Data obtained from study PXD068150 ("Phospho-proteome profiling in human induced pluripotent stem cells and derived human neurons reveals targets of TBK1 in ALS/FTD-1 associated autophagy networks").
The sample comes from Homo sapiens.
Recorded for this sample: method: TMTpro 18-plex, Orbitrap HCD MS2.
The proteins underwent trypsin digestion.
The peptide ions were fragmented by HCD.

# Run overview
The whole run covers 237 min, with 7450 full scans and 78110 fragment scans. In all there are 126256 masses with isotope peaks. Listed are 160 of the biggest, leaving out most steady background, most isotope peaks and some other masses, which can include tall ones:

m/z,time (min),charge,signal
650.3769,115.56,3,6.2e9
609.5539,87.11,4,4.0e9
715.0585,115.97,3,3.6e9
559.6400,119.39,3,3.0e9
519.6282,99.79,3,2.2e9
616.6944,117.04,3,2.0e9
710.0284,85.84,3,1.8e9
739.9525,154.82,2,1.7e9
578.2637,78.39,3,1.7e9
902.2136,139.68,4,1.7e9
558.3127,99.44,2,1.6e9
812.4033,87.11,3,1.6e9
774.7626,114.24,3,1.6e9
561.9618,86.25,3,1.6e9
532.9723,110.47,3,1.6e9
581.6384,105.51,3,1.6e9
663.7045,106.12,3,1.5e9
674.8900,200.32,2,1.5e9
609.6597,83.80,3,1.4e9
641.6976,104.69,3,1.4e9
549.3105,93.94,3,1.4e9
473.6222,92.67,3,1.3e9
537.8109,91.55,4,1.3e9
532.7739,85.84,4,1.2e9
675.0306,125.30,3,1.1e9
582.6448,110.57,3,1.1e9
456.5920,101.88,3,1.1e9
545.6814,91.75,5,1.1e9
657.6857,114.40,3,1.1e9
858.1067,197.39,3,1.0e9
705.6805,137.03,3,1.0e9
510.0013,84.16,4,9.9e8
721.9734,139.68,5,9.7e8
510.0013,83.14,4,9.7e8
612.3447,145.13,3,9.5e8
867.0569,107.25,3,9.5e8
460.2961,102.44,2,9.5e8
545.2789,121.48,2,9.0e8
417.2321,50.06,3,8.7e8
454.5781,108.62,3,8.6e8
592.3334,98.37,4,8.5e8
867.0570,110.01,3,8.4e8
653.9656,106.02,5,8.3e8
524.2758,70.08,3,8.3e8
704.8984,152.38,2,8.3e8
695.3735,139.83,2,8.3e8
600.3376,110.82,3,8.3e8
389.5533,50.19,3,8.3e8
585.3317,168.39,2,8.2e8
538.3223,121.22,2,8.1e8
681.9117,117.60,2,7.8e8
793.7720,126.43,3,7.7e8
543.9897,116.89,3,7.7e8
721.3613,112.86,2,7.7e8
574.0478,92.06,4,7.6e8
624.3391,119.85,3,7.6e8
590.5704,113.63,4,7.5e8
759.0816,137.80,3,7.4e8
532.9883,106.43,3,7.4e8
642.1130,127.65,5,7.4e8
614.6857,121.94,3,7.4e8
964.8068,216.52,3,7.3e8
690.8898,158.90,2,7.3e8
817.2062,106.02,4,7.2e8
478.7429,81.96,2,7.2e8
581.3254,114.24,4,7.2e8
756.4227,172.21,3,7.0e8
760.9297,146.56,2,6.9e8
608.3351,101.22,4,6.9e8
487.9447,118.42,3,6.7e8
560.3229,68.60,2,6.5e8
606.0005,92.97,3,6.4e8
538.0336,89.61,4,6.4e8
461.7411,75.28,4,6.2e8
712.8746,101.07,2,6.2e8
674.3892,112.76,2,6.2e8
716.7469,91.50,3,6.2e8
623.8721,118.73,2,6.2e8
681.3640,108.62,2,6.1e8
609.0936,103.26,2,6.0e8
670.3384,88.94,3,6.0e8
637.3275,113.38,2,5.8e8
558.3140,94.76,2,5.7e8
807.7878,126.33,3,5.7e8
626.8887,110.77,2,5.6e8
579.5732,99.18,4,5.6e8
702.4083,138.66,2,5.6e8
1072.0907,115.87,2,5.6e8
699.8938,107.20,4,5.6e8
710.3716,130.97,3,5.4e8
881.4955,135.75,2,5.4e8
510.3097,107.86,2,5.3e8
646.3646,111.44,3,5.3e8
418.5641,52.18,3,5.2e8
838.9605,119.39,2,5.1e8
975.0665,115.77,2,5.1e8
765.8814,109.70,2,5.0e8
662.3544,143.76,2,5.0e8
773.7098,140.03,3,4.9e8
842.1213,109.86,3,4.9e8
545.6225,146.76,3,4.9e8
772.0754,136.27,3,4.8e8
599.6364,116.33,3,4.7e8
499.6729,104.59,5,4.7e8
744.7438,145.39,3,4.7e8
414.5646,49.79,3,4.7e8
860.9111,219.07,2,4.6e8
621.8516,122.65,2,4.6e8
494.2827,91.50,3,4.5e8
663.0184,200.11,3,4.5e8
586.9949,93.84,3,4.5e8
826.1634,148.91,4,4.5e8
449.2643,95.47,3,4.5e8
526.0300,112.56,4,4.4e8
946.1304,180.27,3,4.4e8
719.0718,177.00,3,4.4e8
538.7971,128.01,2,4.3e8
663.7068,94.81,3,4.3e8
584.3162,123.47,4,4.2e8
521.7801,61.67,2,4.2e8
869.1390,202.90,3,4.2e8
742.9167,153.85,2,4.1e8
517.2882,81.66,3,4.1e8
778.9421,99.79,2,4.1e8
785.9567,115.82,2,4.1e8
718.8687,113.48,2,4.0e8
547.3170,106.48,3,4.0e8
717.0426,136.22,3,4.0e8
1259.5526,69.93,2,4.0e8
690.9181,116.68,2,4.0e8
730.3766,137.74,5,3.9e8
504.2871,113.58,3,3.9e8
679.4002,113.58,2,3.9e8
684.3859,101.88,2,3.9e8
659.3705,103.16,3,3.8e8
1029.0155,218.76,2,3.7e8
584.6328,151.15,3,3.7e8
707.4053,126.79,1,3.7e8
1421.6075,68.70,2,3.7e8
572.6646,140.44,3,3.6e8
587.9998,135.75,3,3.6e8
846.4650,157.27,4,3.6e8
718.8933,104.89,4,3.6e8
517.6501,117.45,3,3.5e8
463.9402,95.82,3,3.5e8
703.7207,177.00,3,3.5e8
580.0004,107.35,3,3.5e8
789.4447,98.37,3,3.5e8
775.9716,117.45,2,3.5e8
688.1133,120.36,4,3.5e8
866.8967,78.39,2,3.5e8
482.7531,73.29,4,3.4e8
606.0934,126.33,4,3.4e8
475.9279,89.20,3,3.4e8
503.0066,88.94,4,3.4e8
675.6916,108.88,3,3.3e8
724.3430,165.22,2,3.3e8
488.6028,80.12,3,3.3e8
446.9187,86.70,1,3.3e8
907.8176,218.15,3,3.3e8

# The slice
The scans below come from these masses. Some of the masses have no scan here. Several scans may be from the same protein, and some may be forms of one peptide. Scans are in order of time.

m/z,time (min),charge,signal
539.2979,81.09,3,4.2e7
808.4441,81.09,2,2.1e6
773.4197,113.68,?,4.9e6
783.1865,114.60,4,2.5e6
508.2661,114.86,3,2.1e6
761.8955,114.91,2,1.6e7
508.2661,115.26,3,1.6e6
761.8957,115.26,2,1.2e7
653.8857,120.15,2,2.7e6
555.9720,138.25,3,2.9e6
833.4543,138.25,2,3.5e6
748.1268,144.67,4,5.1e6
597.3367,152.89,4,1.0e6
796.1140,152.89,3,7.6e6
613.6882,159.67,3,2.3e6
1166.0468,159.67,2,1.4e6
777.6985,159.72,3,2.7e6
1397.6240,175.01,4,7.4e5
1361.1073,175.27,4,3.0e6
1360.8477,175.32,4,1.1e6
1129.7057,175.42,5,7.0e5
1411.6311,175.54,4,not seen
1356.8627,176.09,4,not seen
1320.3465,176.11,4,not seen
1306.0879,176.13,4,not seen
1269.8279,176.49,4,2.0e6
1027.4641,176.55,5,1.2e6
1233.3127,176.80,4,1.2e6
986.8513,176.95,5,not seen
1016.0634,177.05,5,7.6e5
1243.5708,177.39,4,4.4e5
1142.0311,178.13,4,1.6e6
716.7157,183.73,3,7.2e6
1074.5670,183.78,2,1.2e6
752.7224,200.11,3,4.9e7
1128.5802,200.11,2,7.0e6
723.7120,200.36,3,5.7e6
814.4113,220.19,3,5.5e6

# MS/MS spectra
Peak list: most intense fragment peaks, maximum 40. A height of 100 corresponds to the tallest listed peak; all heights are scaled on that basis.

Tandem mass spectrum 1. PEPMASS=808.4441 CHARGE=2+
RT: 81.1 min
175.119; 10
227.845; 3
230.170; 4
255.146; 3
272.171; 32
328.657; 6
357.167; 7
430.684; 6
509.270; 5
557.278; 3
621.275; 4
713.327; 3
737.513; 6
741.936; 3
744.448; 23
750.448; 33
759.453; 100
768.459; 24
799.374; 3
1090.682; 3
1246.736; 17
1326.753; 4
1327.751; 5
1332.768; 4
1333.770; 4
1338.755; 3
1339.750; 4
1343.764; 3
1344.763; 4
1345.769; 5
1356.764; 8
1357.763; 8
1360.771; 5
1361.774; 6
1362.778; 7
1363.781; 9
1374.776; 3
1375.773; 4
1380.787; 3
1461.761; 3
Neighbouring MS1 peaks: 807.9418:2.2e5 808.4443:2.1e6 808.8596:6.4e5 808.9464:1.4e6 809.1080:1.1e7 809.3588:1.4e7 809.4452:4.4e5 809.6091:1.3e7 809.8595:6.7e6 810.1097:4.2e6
Leading candidate: (+304.21)-K(+304.21)GPQASS(+79.97)PR - 0.90; (+304.21)-K(+304.21)GPQAS(+79.97)SPR - 0.05
The site of the modification is ambiguous.
Protein: RNA exonuclease 1 homolog (REXO1, Q8N1G1)
Assignments under the best match:
  759.453 p-H3PO4++
  272.171 y2
  1246.736 b7-H3PO4
  175.119 y1
  737.513 b1
  1090.682 b5
  255.146 y2-NH3

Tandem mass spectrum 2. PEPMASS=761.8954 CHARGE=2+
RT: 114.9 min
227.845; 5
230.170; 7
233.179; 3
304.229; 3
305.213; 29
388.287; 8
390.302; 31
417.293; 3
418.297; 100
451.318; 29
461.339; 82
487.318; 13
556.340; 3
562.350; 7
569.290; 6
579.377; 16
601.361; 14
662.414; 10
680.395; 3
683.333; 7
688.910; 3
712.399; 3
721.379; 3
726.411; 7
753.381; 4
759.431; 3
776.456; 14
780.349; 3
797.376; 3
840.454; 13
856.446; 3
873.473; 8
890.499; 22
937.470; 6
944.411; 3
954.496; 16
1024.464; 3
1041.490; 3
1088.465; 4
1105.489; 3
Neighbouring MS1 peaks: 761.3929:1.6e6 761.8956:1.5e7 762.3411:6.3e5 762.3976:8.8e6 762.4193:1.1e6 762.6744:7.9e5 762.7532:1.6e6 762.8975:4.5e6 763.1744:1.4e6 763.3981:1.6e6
Leading candidate: (+304.21)-LC(+47.98)NNM(+15.99)QK(+304.21) - 0.90
Protein: Spliceosome associated factor 3, U4/U6 recycling protein (SART3, Q15020)
Assignments:
  418.297 b1
  390.302 a1
  451.318 y1
  305.213 whole tag
  890.499 y5-CH4SO
  579.377 y2
  954.496 y5
  776.456 y4-CH4SO
  840.454 y4
  662.414 y3-CH4SO
  726.411 y3
  683.333 b3
  562.350 y2-NH3
  937.470 y5-NH3
  569.290 b2
  1088.465 y6-NH3
  753.381 p-NH3++
  797.376 b4
  1105.489 y6
  1041.490 y6-CH4SO
  944.411 b5
  780.349 b4-NH3

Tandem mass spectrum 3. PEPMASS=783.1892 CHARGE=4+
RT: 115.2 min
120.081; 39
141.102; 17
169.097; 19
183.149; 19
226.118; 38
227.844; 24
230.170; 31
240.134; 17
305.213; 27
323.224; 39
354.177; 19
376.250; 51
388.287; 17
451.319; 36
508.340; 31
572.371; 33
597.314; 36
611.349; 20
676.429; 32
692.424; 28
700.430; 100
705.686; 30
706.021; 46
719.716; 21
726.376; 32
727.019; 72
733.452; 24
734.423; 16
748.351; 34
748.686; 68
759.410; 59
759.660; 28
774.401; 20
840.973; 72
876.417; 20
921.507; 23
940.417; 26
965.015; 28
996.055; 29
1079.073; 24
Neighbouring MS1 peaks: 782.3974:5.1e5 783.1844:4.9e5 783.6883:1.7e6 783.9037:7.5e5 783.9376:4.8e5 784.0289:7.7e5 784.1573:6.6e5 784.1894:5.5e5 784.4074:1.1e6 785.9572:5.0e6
Leading candidate: (+304.21)-RRVENSIPAAGETQNVEVAAGPAGK(+304.21) - 0.60; anything else - 0.40
Protein: Spliceosome associated factor 3, U4/U6 recycling protein (SART3, Q15020), if the peptide is right
Assignments:
  451.319 y1
  676.429 y4
  508.340 y2
  305.213 whole tag
  733.452 y5

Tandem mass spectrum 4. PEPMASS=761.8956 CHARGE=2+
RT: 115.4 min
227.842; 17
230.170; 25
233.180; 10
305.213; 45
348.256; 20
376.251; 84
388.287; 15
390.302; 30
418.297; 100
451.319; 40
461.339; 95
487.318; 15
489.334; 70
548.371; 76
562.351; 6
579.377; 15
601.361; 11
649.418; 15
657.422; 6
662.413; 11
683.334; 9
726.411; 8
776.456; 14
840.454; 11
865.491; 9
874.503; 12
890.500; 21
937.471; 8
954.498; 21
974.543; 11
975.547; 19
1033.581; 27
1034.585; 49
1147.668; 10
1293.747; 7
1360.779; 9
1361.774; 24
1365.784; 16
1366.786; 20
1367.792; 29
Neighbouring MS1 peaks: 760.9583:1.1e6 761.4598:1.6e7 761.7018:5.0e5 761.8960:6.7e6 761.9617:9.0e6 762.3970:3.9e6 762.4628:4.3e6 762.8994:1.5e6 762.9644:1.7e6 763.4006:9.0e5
Same precursor as scan 2. Recurring here: scan 2's b1, b3, y1, y2, y3, y4 and y5.
Leading candidate: (+304.21)-LC(+47.98)NNM(+15.99)QK(+304.21) - 0.90
Protein: Spliceosome associated factor 3, U4/U6 recycling protein (SART3, Q15020)
Assignments:
  418.297 b1
  305.213 whole tag
  451.319 y1
  390.302 a1
  890.500 y5-CH4SO
  954.498 y5
  579.377 y2
  776.456 y4-CH4SO
  662.413 y3-CH4SO
  840.454 y4
  683.334 b3
  726.411 y3
  937.471 y5-NH3
  562.351 y2-NH3

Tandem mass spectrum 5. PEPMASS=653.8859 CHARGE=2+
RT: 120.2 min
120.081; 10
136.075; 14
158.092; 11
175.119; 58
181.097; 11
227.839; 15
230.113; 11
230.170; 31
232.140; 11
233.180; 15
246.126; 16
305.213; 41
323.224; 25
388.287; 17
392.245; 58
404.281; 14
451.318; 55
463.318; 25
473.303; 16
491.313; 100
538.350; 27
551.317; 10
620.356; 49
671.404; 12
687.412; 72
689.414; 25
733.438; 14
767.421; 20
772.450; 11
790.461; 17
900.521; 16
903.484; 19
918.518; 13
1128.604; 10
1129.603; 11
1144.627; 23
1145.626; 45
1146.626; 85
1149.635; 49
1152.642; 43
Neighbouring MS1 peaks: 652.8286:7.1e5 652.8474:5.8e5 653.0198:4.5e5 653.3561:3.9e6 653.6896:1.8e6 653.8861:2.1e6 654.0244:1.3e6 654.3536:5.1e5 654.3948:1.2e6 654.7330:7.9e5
Leading candidate: (+304.21)-VTDIQTAVR - 0.98
Protein: Prosaposin (PSAP, P07602)
Assignments:
  687.412 y6
  175.119 y1
  620.356 b3
  305.213 whole tag
  903.484 y8
  733.438 b4
  404.281 b1
  158.092 y1-NH3

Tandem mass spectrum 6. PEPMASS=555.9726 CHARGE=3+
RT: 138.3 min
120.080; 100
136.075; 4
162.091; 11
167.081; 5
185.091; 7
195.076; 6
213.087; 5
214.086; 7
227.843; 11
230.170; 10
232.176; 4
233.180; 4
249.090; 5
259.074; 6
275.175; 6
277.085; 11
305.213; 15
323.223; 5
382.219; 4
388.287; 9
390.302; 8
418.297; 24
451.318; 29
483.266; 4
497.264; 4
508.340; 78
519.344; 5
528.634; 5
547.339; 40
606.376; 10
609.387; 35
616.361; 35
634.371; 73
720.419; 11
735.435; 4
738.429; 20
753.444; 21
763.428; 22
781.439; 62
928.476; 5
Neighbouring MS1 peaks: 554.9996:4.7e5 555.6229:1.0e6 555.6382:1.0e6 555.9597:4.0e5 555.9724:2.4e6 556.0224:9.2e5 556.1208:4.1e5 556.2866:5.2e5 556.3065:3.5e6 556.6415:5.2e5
Leading candidate: (+304.21)-LESFM(+15.99)ETGK(+304.21) - 0.99
Protein: Interferon-inducible double-stranded RNA-dependent protein kinase activator A (PRKRA, O75569)
Assignments:
  120.080 F immonium
  508.340 y2
  634.371 b3
  781.439 b4
  547.339 b2
  609.387 y3
  616.361 b3-H2O
  451.318 y1
  418.297 b1
  763.428 b4-H2O
  753.444 a4
  738.429 y4
  305.213 whole tag
  720.419 y4-H2O
  277.085 internal M(+15.99)E
  606.376 a3
  390.302 a1
  259.074 internal M(+15.99)E-H2O
  249.090 internal M(+15.99)E-CO
  928.476 b5
  519.344 a2

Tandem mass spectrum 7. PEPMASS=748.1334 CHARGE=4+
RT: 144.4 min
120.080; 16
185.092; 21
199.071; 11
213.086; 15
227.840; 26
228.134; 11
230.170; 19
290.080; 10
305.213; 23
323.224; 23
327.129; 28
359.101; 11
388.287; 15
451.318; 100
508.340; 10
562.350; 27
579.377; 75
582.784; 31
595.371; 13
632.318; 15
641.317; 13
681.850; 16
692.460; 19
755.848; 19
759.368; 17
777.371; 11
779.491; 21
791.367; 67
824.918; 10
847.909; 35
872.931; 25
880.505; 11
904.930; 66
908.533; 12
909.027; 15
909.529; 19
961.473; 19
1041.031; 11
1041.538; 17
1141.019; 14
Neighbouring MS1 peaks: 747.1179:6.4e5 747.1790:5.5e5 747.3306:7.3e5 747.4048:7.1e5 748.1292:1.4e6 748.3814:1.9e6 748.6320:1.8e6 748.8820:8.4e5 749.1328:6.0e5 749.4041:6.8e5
Leading candidate: (+304.21)-GEM(+15.99)SRPGEVC(+57.02)SALNLC(+57.02)ESLQK(+304.21) - 0.99
Protein: Prosaposin (PSAP, P07602)
Assignments:
  451.318 y1
  579.377 y2
  791.367 b12++
  904.930 b14++
  847.909 b13++
  582.784 b8++
  562.350 y2-NH3
  305.213 whole tag
  779.491 y4
  755.848 b11++
  961.473 b15++
  692.460 y3
  632.318 b9++
  1141.019 b18-NH3++
  908.533 y5
  228.134 internal LN
  290.080 internal C(+57.02)E

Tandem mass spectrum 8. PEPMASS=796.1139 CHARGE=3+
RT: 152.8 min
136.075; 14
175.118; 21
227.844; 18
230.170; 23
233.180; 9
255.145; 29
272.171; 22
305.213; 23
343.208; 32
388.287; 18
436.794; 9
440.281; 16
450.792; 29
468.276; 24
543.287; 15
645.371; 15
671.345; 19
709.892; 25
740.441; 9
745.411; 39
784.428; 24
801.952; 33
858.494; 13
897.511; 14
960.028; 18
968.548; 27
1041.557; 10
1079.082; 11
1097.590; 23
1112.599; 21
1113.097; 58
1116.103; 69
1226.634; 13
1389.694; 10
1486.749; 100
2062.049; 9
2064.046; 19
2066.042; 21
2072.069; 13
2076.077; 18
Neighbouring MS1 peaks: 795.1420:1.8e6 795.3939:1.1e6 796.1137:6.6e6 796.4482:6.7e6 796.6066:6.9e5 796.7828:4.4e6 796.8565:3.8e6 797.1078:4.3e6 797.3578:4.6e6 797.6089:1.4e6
Leading candidate: (+304.21)-YK(+304.21)PYEEALLQAEAPR - 0.99
Protein: Spliceosome associated factor 3, U4/U6 recycling protein (SART3, Q15020)
Assignments:
  1486.749 y13
  745.411 b7++
  801.952 b8++
  343.208 y3
  450.792 b2++
  255.145 y2-NH3
  968.548 y9
  709.892 b6++
  784.428 y7
  468.276 b1
  305.213 whole tag
  1097.590 y10
  272.171 y2
  175.118 y1
  671.345 y6
  960.028 y14++
  440.281 a1
  543.287 y5
  645.371 b5++
  136.075 Y immonium
  897.511 y8
  858.494 b9++
  1226.634 y11
  1389.694 y12

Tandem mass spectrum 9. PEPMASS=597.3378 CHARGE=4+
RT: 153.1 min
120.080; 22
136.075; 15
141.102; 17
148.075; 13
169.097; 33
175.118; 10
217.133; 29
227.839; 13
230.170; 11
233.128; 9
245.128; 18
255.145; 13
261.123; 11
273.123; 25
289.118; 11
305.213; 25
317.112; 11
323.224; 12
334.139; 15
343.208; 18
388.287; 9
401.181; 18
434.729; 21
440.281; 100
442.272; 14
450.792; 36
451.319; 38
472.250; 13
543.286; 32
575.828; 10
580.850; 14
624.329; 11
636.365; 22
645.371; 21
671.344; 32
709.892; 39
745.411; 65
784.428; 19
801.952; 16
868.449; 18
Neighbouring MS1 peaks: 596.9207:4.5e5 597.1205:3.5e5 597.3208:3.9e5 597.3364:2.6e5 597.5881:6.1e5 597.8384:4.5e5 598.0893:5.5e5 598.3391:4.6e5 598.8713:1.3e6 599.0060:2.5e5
Same neutral mass as scan 8, at another charge and at about the same time. Recurring here: scan 8's b6++, b7++, b8++, y1, y3, y5, y6 and y7.
Leading candidate: (+304.21)-YK(+304.21)PYEEALLQAEAPR - 0.99
Protein: Spliceosome associated factor 3, U4/U6 recycling protein (SART3, Q15020)
Assignments:
  440.281 a1
  745.411 b7++
  709.892 b6++
  450.792 b2++
  169.097 internal AP
  671.344 y6
  543.286 y5
  305.213 whole tag
  636.365 b5-H2O++
  645.371 b5++
  784.428 y7
  343.208 y3
  141.102 internal AP-CO
  801.952 b8++
  136.075 Y immonium
  580.850 b4++
  472.250 y4
  255.145 y2-NH3
  261.123 internal PY
  175.118 y1
  233.128 internal PY-CO

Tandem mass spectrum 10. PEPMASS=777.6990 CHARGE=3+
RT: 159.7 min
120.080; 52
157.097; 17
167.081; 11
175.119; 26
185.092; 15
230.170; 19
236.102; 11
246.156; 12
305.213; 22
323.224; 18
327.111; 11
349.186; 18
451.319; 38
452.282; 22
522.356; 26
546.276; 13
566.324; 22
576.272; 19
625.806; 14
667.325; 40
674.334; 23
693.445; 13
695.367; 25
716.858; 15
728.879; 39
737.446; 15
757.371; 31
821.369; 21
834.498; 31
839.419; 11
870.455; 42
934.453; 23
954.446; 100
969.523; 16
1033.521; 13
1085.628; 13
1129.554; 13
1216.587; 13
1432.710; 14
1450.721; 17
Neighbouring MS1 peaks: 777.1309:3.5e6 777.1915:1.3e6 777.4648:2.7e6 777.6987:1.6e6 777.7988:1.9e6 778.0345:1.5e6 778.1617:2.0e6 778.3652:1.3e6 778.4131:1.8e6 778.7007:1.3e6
Leading candidate: (+304.21)-FNESGDPSC(+57.02)VIM(+15.99)QNWAR - 0.99
Protein: Spliceosome associated factor 3, U4/U6 recycling protein (SART3, Q15020)
Assignments:
  954.446 b6
  120.080 F immonium
  870.455 y7-CH4SO
  757.371 y6-CH4SO
  175.119 y1
  695.367 b3
  934.453 y7
  674.334 y5
  305.213 whole tag
  566.324 b2
  452.282 b1
  821.369 y6
  969.523 y8-CH4SO
  1216.587 y10-CH4SO
  1129.554 y9-CH4SO
  546.276 y4
  1033.521 y8
  246.156 y2
  839.419 b5

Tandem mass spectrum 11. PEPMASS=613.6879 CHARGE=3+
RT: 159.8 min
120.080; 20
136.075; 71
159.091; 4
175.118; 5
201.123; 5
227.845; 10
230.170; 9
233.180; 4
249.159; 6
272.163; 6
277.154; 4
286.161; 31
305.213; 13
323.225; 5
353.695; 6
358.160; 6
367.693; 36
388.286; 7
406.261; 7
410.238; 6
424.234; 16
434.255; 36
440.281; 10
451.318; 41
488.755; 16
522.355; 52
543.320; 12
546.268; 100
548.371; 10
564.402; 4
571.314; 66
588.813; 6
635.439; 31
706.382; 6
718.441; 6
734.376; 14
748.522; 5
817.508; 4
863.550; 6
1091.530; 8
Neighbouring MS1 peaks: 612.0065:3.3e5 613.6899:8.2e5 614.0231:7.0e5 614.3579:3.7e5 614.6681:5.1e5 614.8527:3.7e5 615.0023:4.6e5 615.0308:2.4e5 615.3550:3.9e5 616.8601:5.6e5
Leading candidate: (+304.21)-EHYLEDILAK(+304.21) - 0.99
Protein: ATP-dependent RNA helicase DHX30 (DHX30, Q7L2E3)
Assignments:
  546.268 b6++
  136.075 Y immonium
  571.314 b2
  522.355 y2
  451.318 y1
  367.693 b3++
  434.255 b1
  286.161 b2++
  635.439 y3
  488.755 b5++
  424.234 b4++
  734.376 b3
  305.213 whole tag
  543.320 a2
  1091.530 b6
  406.261 a1
  358.160 internal LED
  706.382 a3
  863.550 y5
  748.522 y4
  277.154 b2-H2O++

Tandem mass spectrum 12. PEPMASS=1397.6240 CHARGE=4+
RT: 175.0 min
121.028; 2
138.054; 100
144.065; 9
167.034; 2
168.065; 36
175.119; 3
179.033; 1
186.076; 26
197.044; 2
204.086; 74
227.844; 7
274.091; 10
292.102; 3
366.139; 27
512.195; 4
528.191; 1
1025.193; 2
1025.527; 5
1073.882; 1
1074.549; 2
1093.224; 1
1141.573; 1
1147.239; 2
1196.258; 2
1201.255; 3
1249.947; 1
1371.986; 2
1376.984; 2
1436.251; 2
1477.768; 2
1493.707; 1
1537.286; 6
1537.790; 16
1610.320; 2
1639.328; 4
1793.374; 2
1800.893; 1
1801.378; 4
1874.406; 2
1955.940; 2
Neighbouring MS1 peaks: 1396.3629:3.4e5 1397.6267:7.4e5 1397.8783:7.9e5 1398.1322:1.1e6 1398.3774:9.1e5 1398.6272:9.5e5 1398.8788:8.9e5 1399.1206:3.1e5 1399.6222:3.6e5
Leading candidate: no confident match

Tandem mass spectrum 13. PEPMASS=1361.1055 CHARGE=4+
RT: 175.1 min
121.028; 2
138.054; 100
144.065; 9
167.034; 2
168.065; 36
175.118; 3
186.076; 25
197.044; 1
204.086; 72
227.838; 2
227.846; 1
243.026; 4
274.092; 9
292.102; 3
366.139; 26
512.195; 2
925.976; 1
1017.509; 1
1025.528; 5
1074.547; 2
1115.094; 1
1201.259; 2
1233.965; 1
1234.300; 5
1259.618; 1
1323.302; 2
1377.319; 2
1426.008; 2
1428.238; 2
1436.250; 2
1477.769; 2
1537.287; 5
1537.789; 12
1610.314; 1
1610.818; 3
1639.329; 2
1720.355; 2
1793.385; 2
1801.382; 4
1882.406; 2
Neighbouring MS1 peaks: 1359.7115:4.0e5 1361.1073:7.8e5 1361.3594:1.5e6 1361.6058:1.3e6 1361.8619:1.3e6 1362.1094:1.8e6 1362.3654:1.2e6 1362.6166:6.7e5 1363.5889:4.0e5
Leading candidate: no peptide assigned

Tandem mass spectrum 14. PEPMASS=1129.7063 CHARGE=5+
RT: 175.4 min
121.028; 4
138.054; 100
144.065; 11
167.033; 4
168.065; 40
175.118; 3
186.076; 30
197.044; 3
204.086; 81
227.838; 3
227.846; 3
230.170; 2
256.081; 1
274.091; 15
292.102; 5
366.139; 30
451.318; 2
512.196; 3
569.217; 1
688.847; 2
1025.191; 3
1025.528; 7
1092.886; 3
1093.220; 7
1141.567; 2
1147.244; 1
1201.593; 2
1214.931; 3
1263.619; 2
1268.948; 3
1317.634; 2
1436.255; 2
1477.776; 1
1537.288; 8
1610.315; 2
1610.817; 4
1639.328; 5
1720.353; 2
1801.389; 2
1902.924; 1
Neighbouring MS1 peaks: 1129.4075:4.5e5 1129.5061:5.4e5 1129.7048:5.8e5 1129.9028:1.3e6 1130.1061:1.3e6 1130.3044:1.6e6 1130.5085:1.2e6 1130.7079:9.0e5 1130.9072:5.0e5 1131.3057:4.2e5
Leading candidate: unassigned

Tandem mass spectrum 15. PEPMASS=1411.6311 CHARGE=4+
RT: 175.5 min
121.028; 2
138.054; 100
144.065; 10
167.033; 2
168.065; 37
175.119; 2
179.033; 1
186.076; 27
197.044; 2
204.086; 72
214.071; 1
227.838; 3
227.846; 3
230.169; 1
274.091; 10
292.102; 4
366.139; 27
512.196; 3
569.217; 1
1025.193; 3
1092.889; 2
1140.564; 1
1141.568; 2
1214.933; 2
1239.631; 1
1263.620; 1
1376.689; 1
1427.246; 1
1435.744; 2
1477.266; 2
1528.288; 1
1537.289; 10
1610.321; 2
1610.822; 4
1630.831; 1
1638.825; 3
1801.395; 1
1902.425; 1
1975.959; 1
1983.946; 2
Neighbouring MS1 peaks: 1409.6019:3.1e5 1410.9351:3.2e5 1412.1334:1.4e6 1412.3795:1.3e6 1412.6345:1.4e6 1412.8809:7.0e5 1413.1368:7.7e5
Leading candidate: (+304.21)-TNSTFVQALVEHVK(+304.21)EEC(+57.02)DR, glycosylated (about 2773 Da of glycan, composition uncertain) - 0.90
Protein: Prosaposin (PSAP, P07602)
Assignments:
  138.054 oxonium HexNAc fragment
  204.086 oxonium HexNAc
  168.065 oxonium HexNAc-2H2O
  366.139 oxonium HexHexNAc
  186.076 oxonium HexNAc-H2O
  144.065 oxonium HexNAc fragment
  274.091 oxonium NeuAc-H2O
  1537.289 Y1++
  292.102 oxonium NeuAc
  1025.193 Y1+++
  1638.825 Y2++
  175.119 y1
  1435.744 Y0++
  1092.889 Y2+++
  1141.568 y6 iso1
  1140.564 y6
  1376.689 y8
  1239.631 y7

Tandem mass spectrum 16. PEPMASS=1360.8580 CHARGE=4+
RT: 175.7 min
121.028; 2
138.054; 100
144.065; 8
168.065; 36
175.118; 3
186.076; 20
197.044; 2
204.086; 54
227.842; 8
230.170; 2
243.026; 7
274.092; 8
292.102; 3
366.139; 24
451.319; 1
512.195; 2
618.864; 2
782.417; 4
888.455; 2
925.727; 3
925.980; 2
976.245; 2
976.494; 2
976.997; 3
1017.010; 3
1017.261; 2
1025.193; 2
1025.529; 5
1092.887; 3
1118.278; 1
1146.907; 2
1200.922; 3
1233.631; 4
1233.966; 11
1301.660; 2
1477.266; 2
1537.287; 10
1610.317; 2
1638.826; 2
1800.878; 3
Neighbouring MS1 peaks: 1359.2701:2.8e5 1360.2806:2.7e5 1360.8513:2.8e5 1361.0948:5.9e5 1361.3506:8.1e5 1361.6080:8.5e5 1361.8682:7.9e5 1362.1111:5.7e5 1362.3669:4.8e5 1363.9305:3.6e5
Leading candidate: unknown

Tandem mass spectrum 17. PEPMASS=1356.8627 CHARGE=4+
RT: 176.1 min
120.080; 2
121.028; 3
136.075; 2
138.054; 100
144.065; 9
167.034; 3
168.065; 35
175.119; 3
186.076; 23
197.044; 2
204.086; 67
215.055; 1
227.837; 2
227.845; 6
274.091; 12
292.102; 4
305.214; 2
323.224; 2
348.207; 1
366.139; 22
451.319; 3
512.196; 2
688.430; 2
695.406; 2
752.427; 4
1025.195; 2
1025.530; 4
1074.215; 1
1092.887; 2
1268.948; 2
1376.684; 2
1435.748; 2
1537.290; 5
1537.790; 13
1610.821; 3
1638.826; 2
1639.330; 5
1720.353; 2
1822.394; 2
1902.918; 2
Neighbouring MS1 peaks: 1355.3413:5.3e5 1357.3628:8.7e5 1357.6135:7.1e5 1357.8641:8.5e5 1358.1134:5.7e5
Leading candidate: no peptide assigned

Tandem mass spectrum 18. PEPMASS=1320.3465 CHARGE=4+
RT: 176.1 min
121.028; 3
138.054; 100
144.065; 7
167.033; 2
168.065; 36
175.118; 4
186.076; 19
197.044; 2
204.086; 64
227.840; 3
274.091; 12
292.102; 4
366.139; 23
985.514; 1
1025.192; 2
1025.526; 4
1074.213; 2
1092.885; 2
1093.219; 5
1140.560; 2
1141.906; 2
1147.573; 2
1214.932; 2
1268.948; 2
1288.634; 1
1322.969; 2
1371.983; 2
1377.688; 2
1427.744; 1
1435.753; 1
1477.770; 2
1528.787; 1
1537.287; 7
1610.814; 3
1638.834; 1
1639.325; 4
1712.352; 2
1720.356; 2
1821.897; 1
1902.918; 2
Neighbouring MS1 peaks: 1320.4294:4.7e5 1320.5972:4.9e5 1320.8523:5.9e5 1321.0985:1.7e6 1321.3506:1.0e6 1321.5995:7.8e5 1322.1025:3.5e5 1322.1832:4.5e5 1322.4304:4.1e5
Leading candidate: unidentified

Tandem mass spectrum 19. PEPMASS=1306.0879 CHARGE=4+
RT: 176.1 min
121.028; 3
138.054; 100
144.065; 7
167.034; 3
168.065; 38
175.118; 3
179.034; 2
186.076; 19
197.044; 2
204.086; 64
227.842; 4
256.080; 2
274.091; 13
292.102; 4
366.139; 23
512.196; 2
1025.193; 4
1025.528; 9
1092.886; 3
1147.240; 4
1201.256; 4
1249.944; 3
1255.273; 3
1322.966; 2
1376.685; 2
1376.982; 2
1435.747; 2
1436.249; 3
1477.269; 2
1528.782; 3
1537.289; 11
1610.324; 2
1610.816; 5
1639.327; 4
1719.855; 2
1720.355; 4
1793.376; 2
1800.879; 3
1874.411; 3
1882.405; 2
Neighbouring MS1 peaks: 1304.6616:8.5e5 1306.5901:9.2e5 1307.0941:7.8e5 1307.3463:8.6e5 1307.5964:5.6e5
Leading candidate: not identified

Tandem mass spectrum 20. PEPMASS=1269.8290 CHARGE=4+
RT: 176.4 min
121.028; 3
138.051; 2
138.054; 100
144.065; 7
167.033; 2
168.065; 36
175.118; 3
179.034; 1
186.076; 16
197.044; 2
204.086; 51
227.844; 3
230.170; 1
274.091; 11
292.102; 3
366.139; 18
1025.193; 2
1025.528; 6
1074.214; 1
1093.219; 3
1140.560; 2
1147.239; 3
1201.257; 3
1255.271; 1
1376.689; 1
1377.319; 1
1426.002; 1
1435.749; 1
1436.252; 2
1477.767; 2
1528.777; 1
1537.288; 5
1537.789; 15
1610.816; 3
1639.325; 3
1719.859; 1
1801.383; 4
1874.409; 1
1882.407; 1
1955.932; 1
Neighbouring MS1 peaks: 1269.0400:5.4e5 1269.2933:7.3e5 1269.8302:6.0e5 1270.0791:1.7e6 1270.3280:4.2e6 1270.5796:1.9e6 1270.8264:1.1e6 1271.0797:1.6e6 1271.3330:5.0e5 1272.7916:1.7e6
Leading candidate: no peptide assigned

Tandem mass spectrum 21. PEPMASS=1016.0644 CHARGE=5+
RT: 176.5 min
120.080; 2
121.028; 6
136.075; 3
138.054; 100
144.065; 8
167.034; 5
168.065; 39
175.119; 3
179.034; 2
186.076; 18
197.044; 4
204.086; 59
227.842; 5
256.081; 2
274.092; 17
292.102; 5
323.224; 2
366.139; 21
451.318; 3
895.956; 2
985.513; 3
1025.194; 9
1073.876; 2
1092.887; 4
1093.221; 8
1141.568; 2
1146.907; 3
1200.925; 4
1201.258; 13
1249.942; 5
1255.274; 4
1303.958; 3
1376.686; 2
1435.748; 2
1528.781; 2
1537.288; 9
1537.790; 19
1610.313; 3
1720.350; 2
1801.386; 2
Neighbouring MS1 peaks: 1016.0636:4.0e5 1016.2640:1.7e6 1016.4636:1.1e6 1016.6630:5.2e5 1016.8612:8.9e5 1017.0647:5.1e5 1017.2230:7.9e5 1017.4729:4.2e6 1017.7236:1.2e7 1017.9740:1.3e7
Leading candidate: no peptide assigned

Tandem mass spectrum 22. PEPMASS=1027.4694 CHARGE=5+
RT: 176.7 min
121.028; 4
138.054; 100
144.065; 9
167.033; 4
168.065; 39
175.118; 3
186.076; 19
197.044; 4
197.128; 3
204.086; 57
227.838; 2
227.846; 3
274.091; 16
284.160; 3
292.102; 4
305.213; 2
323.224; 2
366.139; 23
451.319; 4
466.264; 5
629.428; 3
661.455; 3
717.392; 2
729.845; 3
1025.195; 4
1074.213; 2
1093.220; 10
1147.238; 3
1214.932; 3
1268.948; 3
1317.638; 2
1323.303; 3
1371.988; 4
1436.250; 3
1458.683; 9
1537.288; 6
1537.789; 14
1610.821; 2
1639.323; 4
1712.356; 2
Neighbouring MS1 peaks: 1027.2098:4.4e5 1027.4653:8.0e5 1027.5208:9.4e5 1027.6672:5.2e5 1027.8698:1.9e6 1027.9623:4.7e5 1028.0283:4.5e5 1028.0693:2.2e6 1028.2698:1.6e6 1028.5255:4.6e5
Leading candidate: no reliable match

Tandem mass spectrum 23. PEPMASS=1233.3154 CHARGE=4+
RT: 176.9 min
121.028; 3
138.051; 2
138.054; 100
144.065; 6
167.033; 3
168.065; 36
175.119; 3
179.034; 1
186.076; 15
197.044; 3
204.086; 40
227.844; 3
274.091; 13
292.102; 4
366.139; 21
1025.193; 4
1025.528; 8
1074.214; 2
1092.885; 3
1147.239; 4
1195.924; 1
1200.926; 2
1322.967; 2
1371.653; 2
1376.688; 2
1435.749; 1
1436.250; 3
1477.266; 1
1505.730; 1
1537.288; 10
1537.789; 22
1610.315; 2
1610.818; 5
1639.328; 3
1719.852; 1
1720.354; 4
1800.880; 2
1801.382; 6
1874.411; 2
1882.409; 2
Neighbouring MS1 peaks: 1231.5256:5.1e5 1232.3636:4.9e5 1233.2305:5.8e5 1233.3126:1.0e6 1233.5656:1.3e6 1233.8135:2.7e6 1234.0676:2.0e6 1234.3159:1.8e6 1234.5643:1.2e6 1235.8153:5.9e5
Leading candidate: unidentified

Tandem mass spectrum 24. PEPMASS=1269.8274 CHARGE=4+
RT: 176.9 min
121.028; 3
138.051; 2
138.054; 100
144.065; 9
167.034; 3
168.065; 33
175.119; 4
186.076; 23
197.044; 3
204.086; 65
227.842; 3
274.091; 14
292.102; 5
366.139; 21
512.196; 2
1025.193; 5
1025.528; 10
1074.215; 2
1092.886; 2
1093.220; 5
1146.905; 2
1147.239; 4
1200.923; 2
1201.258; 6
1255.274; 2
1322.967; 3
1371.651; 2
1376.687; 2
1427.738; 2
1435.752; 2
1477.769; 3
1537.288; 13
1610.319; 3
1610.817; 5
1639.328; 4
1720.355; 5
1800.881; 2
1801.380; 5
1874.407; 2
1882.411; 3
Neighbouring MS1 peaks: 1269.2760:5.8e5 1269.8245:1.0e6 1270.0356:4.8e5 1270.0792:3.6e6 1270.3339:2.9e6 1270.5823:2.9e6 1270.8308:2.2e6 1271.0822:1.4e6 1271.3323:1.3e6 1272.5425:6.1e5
Leading candidate: none found

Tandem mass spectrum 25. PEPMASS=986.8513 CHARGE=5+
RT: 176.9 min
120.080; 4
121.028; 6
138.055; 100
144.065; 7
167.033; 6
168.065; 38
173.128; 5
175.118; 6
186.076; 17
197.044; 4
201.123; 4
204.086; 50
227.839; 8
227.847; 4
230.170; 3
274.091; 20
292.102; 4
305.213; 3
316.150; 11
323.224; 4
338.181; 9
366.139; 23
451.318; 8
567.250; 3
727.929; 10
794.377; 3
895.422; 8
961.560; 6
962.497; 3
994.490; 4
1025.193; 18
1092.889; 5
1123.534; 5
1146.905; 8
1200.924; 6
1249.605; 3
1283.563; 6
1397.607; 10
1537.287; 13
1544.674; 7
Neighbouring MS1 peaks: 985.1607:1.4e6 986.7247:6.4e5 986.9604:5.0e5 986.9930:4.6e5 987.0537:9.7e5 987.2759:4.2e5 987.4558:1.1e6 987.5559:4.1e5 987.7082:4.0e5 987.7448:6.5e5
Leading candidate: not identified

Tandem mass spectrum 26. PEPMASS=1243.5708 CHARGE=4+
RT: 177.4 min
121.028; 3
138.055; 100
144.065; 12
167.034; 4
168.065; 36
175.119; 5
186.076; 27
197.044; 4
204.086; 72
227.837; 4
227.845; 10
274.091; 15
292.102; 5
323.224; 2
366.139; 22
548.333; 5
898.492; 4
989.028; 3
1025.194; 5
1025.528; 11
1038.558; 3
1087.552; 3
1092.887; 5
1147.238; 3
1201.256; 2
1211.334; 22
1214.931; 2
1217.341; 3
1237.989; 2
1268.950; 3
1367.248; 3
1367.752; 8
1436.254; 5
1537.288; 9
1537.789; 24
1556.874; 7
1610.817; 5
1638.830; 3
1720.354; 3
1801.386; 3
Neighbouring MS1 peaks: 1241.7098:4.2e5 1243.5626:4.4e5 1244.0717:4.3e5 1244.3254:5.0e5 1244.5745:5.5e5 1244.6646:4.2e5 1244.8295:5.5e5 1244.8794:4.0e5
Leading candidate: not identified

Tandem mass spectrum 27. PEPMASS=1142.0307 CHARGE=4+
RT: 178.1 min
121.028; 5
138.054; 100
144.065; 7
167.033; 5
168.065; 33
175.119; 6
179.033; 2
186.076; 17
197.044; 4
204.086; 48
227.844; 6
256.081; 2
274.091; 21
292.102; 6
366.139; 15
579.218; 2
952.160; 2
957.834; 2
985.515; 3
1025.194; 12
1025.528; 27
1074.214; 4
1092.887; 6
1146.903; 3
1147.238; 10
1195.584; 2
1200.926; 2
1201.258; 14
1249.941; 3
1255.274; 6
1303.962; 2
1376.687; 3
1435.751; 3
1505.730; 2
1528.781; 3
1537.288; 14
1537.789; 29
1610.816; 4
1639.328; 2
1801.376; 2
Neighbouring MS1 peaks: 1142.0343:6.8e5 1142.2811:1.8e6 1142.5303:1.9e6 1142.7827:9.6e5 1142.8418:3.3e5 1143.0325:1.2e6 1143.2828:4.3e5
Leading candidate: (+304.21)-TN(+1694.60)STFVQALVEHVK(+304.21)EEC(+57.02)DR - 0.90
Protein: Prosaposin (PSAP, P07602)
Assignments:
  138.054 oxonium HexNAc fragment
  204.086 oxonium HexNAc
  168.065 oxonium HexNAc-2H2O
  1537.789 Y1++ iso1
  1025.528 Y1+++ iso1
  274.091 oxonium NeuAc-H2O
  186.076 oxonium HexNAc-H2O
  366.139 oxonium HexHexNAc
  1537.288 Y1++
  1025.194 Y1+++
  1147.238 Y3+++ iso1
  144.065 oxonium HexNAc fragment
  175.119 y1
  292.102 oxonium NeuAc
  1092.887 Y2+++
  1146.903 Y3+++
  1435.751 Y0++
  1376.687 y8
  1505.730 y9
  1200.926 Y4+++
  579.218 y4

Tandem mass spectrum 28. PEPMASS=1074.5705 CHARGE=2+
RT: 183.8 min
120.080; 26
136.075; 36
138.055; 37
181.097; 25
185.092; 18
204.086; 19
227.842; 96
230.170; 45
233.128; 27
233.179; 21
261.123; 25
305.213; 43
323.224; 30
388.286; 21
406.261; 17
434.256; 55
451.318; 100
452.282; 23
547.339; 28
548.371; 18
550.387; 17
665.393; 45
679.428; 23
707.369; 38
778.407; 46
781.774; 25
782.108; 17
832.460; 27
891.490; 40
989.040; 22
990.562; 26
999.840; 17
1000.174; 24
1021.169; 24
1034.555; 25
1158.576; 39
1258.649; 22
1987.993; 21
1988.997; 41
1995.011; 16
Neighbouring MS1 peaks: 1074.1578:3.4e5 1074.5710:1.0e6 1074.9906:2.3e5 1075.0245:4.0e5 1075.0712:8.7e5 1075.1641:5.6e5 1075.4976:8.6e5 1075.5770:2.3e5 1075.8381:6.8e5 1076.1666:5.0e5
Leading candidate: (+304.21)-EIC(+57.02)ALVGFC(+57.02)DEVK(+304.21) - 0.99
Protein: Prosaposin (PSAP, P07602)
Assignments:
  451.318 y1
  434.256 b1
  778.407 b4
  305.213 whole tag
  891.490 b5
  1158.576 y7
  707.369 b3
  547.339 b2
  120.080 F immonium
  990.562 b6
  679.428 y3
  550.387 y2
  406.261 a1

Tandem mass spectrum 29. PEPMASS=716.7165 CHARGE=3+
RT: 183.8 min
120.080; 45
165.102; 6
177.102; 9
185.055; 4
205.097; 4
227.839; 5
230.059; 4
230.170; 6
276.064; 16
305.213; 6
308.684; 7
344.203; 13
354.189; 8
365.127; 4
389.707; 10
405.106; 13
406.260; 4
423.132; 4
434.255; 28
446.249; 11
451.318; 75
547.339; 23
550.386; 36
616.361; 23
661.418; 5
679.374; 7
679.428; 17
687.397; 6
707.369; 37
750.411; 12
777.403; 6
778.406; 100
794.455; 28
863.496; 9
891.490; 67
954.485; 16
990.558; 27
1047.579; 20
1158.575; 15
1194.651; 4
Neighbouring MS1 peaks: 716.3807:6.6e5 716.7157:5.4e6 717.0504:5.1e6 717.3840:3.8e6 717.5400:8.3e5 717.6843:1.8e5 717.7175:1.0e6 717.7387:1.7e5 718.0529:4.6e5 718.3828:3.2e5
Same neutral mass as scan 28, in a different charge state and at about the same time. Shared peaks include that scan's b3, b4, b5, b6, y1, y2, y3 and y7.
Leading candidate: (+304.21)-EIC(+57.02)ALVGFC(+57.02)DEVK(+304.21) - 0.99
Protein: Prosaposin (PSAP, P07602)
Assignments:
  778.406 b4
  451.318 y1
  891.490 b5
  120.080 F immonium
  707.369 b3
  550.386 y2
  434.255 b1
  794.455 y4
  990.558 b6
  547.339 b2
  1047.579 b7
  679.428 y3
  276.064 internal C(+57.02)D
  954.485 y5
  1158.575 y7
  405.106 internal C(+57.02)DE
  750.411 a4
  863.496 a5
  177.102 internal GF-CO
  679.374 a3
  305.213 whole tag
  661.418 y3-H2O
  1194.651 b8
  423.132 internal FC(+57.02)D
  406.260 a1
  365.127 internal GFC(+57.02)
  205.097 internal GF

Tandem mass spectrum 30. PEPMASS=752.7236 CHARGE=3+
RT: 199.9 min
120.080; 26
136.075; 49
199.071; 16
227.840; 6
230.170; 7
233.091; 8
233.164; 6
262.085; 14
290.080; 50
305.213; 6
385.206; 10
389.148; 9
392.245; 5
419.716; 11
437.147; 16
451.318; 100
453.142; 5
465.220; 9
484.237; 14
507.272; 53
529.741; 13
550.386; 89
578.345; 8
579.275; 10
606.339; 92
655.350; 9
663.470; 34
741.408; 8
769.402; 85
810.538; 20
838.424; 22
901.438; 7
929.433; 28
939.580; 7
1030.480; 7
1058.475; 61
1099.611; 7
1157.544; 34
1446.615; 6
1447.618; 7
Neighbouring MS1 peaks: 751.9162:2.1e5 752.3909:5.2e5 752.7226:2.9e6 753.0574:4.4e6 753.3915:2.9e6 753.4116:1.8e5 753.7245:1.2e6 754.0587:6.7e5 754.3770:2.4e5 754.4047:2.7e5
Leading candidate: (+304.21)-SDVYC(+57.02)EVC(+57.02)EFLVK(+304.21) - 0.99
Protein: Prosaposin (PSAP, P07602)
Assignments:
  451.318 y1
  606.339 b3
  550.386 y2
  769.402 b4
  1058.475 b6
  507.272 b2
  290.080 internal C(+57.02)E
  136.075 Y immonium
  1157.544 b7
  663.470 y3
  929.433 b5
  120.080 F immonium
  810.538 y4
  437.147 internal C(+57.02)EF
  262.085 internal C(+57.02)E-CO
  389.148 internal C(+57.02)EV
  741.408 a4
  578.345 a3
  1099.611 y6
  1030.480 a6
  1447.618 b9 iso1
  901.438 a5
  939.580 y5
  1446.615 b9
  305.213 whole tag
  392.245 b1
  453.142 internal YC(+57.02)E

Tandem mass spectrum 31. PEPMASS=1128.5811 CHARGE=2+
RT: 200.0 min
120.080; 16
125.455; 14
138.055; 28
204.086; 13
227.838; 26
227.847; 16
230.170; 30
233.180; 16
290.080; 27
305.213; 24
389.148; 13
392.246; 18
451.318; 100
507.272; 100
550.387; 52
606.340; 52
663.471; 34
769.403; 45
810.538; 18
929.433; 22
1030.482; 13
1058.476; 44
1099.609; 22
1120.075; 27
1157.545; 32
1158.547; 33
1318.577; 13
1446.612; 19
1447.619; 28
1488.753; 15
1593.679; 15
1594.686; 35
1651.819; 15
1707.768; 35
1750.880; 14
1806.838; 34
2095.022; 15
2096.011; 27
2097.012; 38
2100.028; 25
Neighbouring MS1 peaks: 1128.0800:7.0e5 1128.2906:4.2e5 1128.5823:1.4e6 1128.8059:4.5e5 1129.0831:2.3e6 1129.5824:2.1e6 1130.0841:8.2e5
Same neutral mass as scan 30, in a different charge state and at about the same time. Recurring here: that scan's b6, b7, b9, y1, y2, y3, y4 and y6.
Leading candidate: (+304.21)-SDVYC(+57.02)EVC(+57.02)EFLVK(+304.21) - 0.99
Protein: Prosaposin (PSAP, P07602)
Assignments:
  507.272 b2
  451.318 y1
  550.387 y2
  606.340 b3
  769.403 b4
  1058.476 b6
  663.471 y3
  1158.547 b7 iso1
  1157.545 b7
  1447.619 b9 iso1
  290.080 internal C(+57.02)E
  305.213 whole tag
  1099.609 y6
  929.433 b5
  1446.612 b9
  392.246 b1
  810.538 y4
  120.080 F immonium
  1593.679 b10
  389.148 internal C(+57.02)EV
  1030.482 a6

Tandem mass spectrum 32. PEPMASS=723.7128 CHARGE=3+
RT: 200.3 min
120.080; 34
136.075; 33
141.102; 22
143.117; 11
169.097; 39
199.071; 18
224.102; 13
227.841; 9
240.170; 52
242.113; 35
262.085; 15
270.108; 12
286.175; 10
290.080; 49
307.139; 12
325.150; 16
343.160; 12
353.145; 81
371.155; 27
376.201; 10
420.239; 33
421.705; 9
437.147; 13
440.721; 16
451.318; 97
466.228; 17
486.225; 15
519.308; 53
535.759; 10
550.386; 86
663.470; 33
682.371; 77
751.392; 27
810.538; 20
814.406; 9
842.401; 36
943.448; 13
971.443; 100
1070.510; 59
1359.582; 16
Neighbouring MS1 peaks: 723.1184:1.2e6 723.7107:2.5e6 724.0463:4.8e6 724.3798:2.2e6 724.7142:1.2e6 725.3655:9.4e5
Relative to scan 31, the neutral mass is about 87.03 Da lighter. Shared peaks include scan 31's y1, y2, y3 and y4. Shifted by that mass: that scan's b2 to 420.239 (b1 here), b3 to 519.308 (b2 here), b4 to 682.371 (b3 here), b5 to 842.401 (b4 here), b6 to 971.443 (b5 here).
Leading candidate: (+304.21)-DVYC(+57.02)EVC(+57.02)EFLVK(+304.21) - 0.99
Protein: Prosaposin (PSAP, P07602)
Assignments:
  971.443 b5
  451.318 y1
  550.386 y2
  682.371 b3
  1070.510 b6
  519.308 b2
  290.080 internal C(+57.02)E
  842.401 b4
  120.080 F immonium
  420.239 b1
  136.075 Y immonium
  663.470 y3
  810.538 y4
  1359.582 b8
  262.085 internal C(+57.02)E-CO
  437.147 internal C(+57.02)EF
  943.448 a5
  814.406 a4

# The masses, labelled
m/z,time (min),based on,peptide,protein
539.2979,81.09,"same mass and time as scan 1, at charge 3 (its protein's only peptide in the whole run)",(+304.21)-K(+304.21)GPQASS(+79.97)PR (site uncertain),REXO1 (rests on one peptide)
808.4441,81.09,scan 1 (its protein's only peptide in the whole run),(+304.21)-K(+304.21)GPQASS(+79.97)PR (site uncertain),REXO1 (rests on one peptide)
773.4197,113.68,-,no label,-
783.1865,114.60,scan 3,(+304.21)-RRVENSIPAAGETQNVEVAAGPAGK(+304.21) (uncertain),"SART3, if the peptide is right"
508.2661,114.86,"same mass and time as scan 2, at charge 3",(+304.21)-LC(+47.98)NNM(+15.99)QK(+304.21),SART3
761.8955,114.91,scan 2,(+304.21)-LC(+47.98)NNM(+15.99)QK(+304.21),SART3
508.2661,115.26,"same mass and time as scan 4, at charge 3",(+304.21)-LC(+47.98)NNM(+15.99)QK(+304.21),SART3
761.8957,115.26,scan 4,(+304.21)-LC(+47.98)NNM(+15.99)QK(+304.21),SART3
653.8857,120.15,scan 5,(+304.21)-VTDIQTAVR,PSAP
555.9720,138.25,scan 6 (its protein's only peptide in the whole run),(+304.21)-LESFM(+15.99)ETGK(+304.21),PRKRA (rests on one peptide)
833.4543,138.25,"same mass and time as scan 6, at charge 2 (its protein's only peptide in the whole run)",(+304.21)-LESFM(+15.99)ETGK(+304.21),PRKRA (rests on one peptide)
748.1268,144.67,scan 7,(+304.21)-GEM(+15.99)SRPGEVC(+57.02)SALNLC(+57.02)ESLQK(+304.21),PSAP
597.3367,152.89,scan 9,(+304.21)-YK(+304.21)PYEEALLQAEAPR,SART3
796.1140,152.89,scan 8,(+304.21)-YK(+304.21)PYEEALLQAEAPR,SART3
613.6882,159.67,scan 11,(+304.21)-EHYLEDILAK(+304.21),DHX30
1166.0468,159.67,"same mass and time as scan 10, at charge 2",(+304.21)-FNESGDPSC(+57.02)VIM(+15.99)QNWAR,SART3
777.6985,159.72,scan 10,(+304.21)-FNESGDPSC(+57.02)VIM(+15.99)QNWAR,SART3
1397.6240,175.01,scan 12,no label,-
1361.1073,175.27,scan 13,no label,-
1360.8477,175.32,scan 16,no label,-
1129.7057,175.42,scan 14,no label,-
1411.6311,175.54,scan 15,"(+304.21)-TNSTFVQALVEHVK(+304.21)EEC(+57.02)DR, glycosylated (about 2773 Da of glycan, composition uncertain)",PSAP
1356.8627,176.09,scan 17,no label,-
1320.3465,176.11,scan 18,no label,-
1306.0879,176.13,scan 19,no label,-
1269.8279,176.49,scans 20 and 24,no label,-
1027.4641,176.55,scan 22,no label,-
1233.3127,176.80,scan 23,no label,-
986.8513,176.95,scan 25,no label,-
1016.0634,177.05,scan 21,no label,-
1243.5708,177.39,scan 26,no label,-
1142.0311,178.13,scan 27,(+304.21)-TN(+1694.60)STFVQALVEHVK(+304.21)EEC(+57.02)DR,PSAP
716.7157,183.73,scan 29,(+304.21)-EIC(+57.02)ALVGFC(+57.02)DEVK(+304.21),PSAP
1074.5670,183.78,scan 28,(+304.21)-EIC(+57.02)ALVGFC(+57.02)DEVK(+304.21),PSAP
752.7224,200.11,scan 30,(+304.21)-SDVYC(+57.02)EVC(+57.02)EFLVK(+304.21),PSAP
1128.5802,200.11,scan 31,(+304.21)-SDVYC(+57.02)EVC(+57.02)EFLVK(+304.21),PSAP
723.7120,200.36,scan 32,(+304.21)-DVYC(+57.02)EVC(+57.02)EFLVK(+304.21),PSAP
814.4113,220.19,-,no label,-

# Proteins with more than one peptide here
- Scans 2, 4, 8, 9 and 10: 3 peptides of Spliceosome associated factor 3, U4/U6 recycling protein (SART3, Q15020). These scans cover residues 295-309, 464-480 and 485-491 of its 963 residues. Scan 3 may belong here too.
- Scans 5, 7, 15, 27, 28, 29, 30, 31 and 32: 6 peptides of Prosaposin (PSAP, P07602). These scans cover residues 123-143, 205-232, 263-275 and 311-323 of its 524 residues.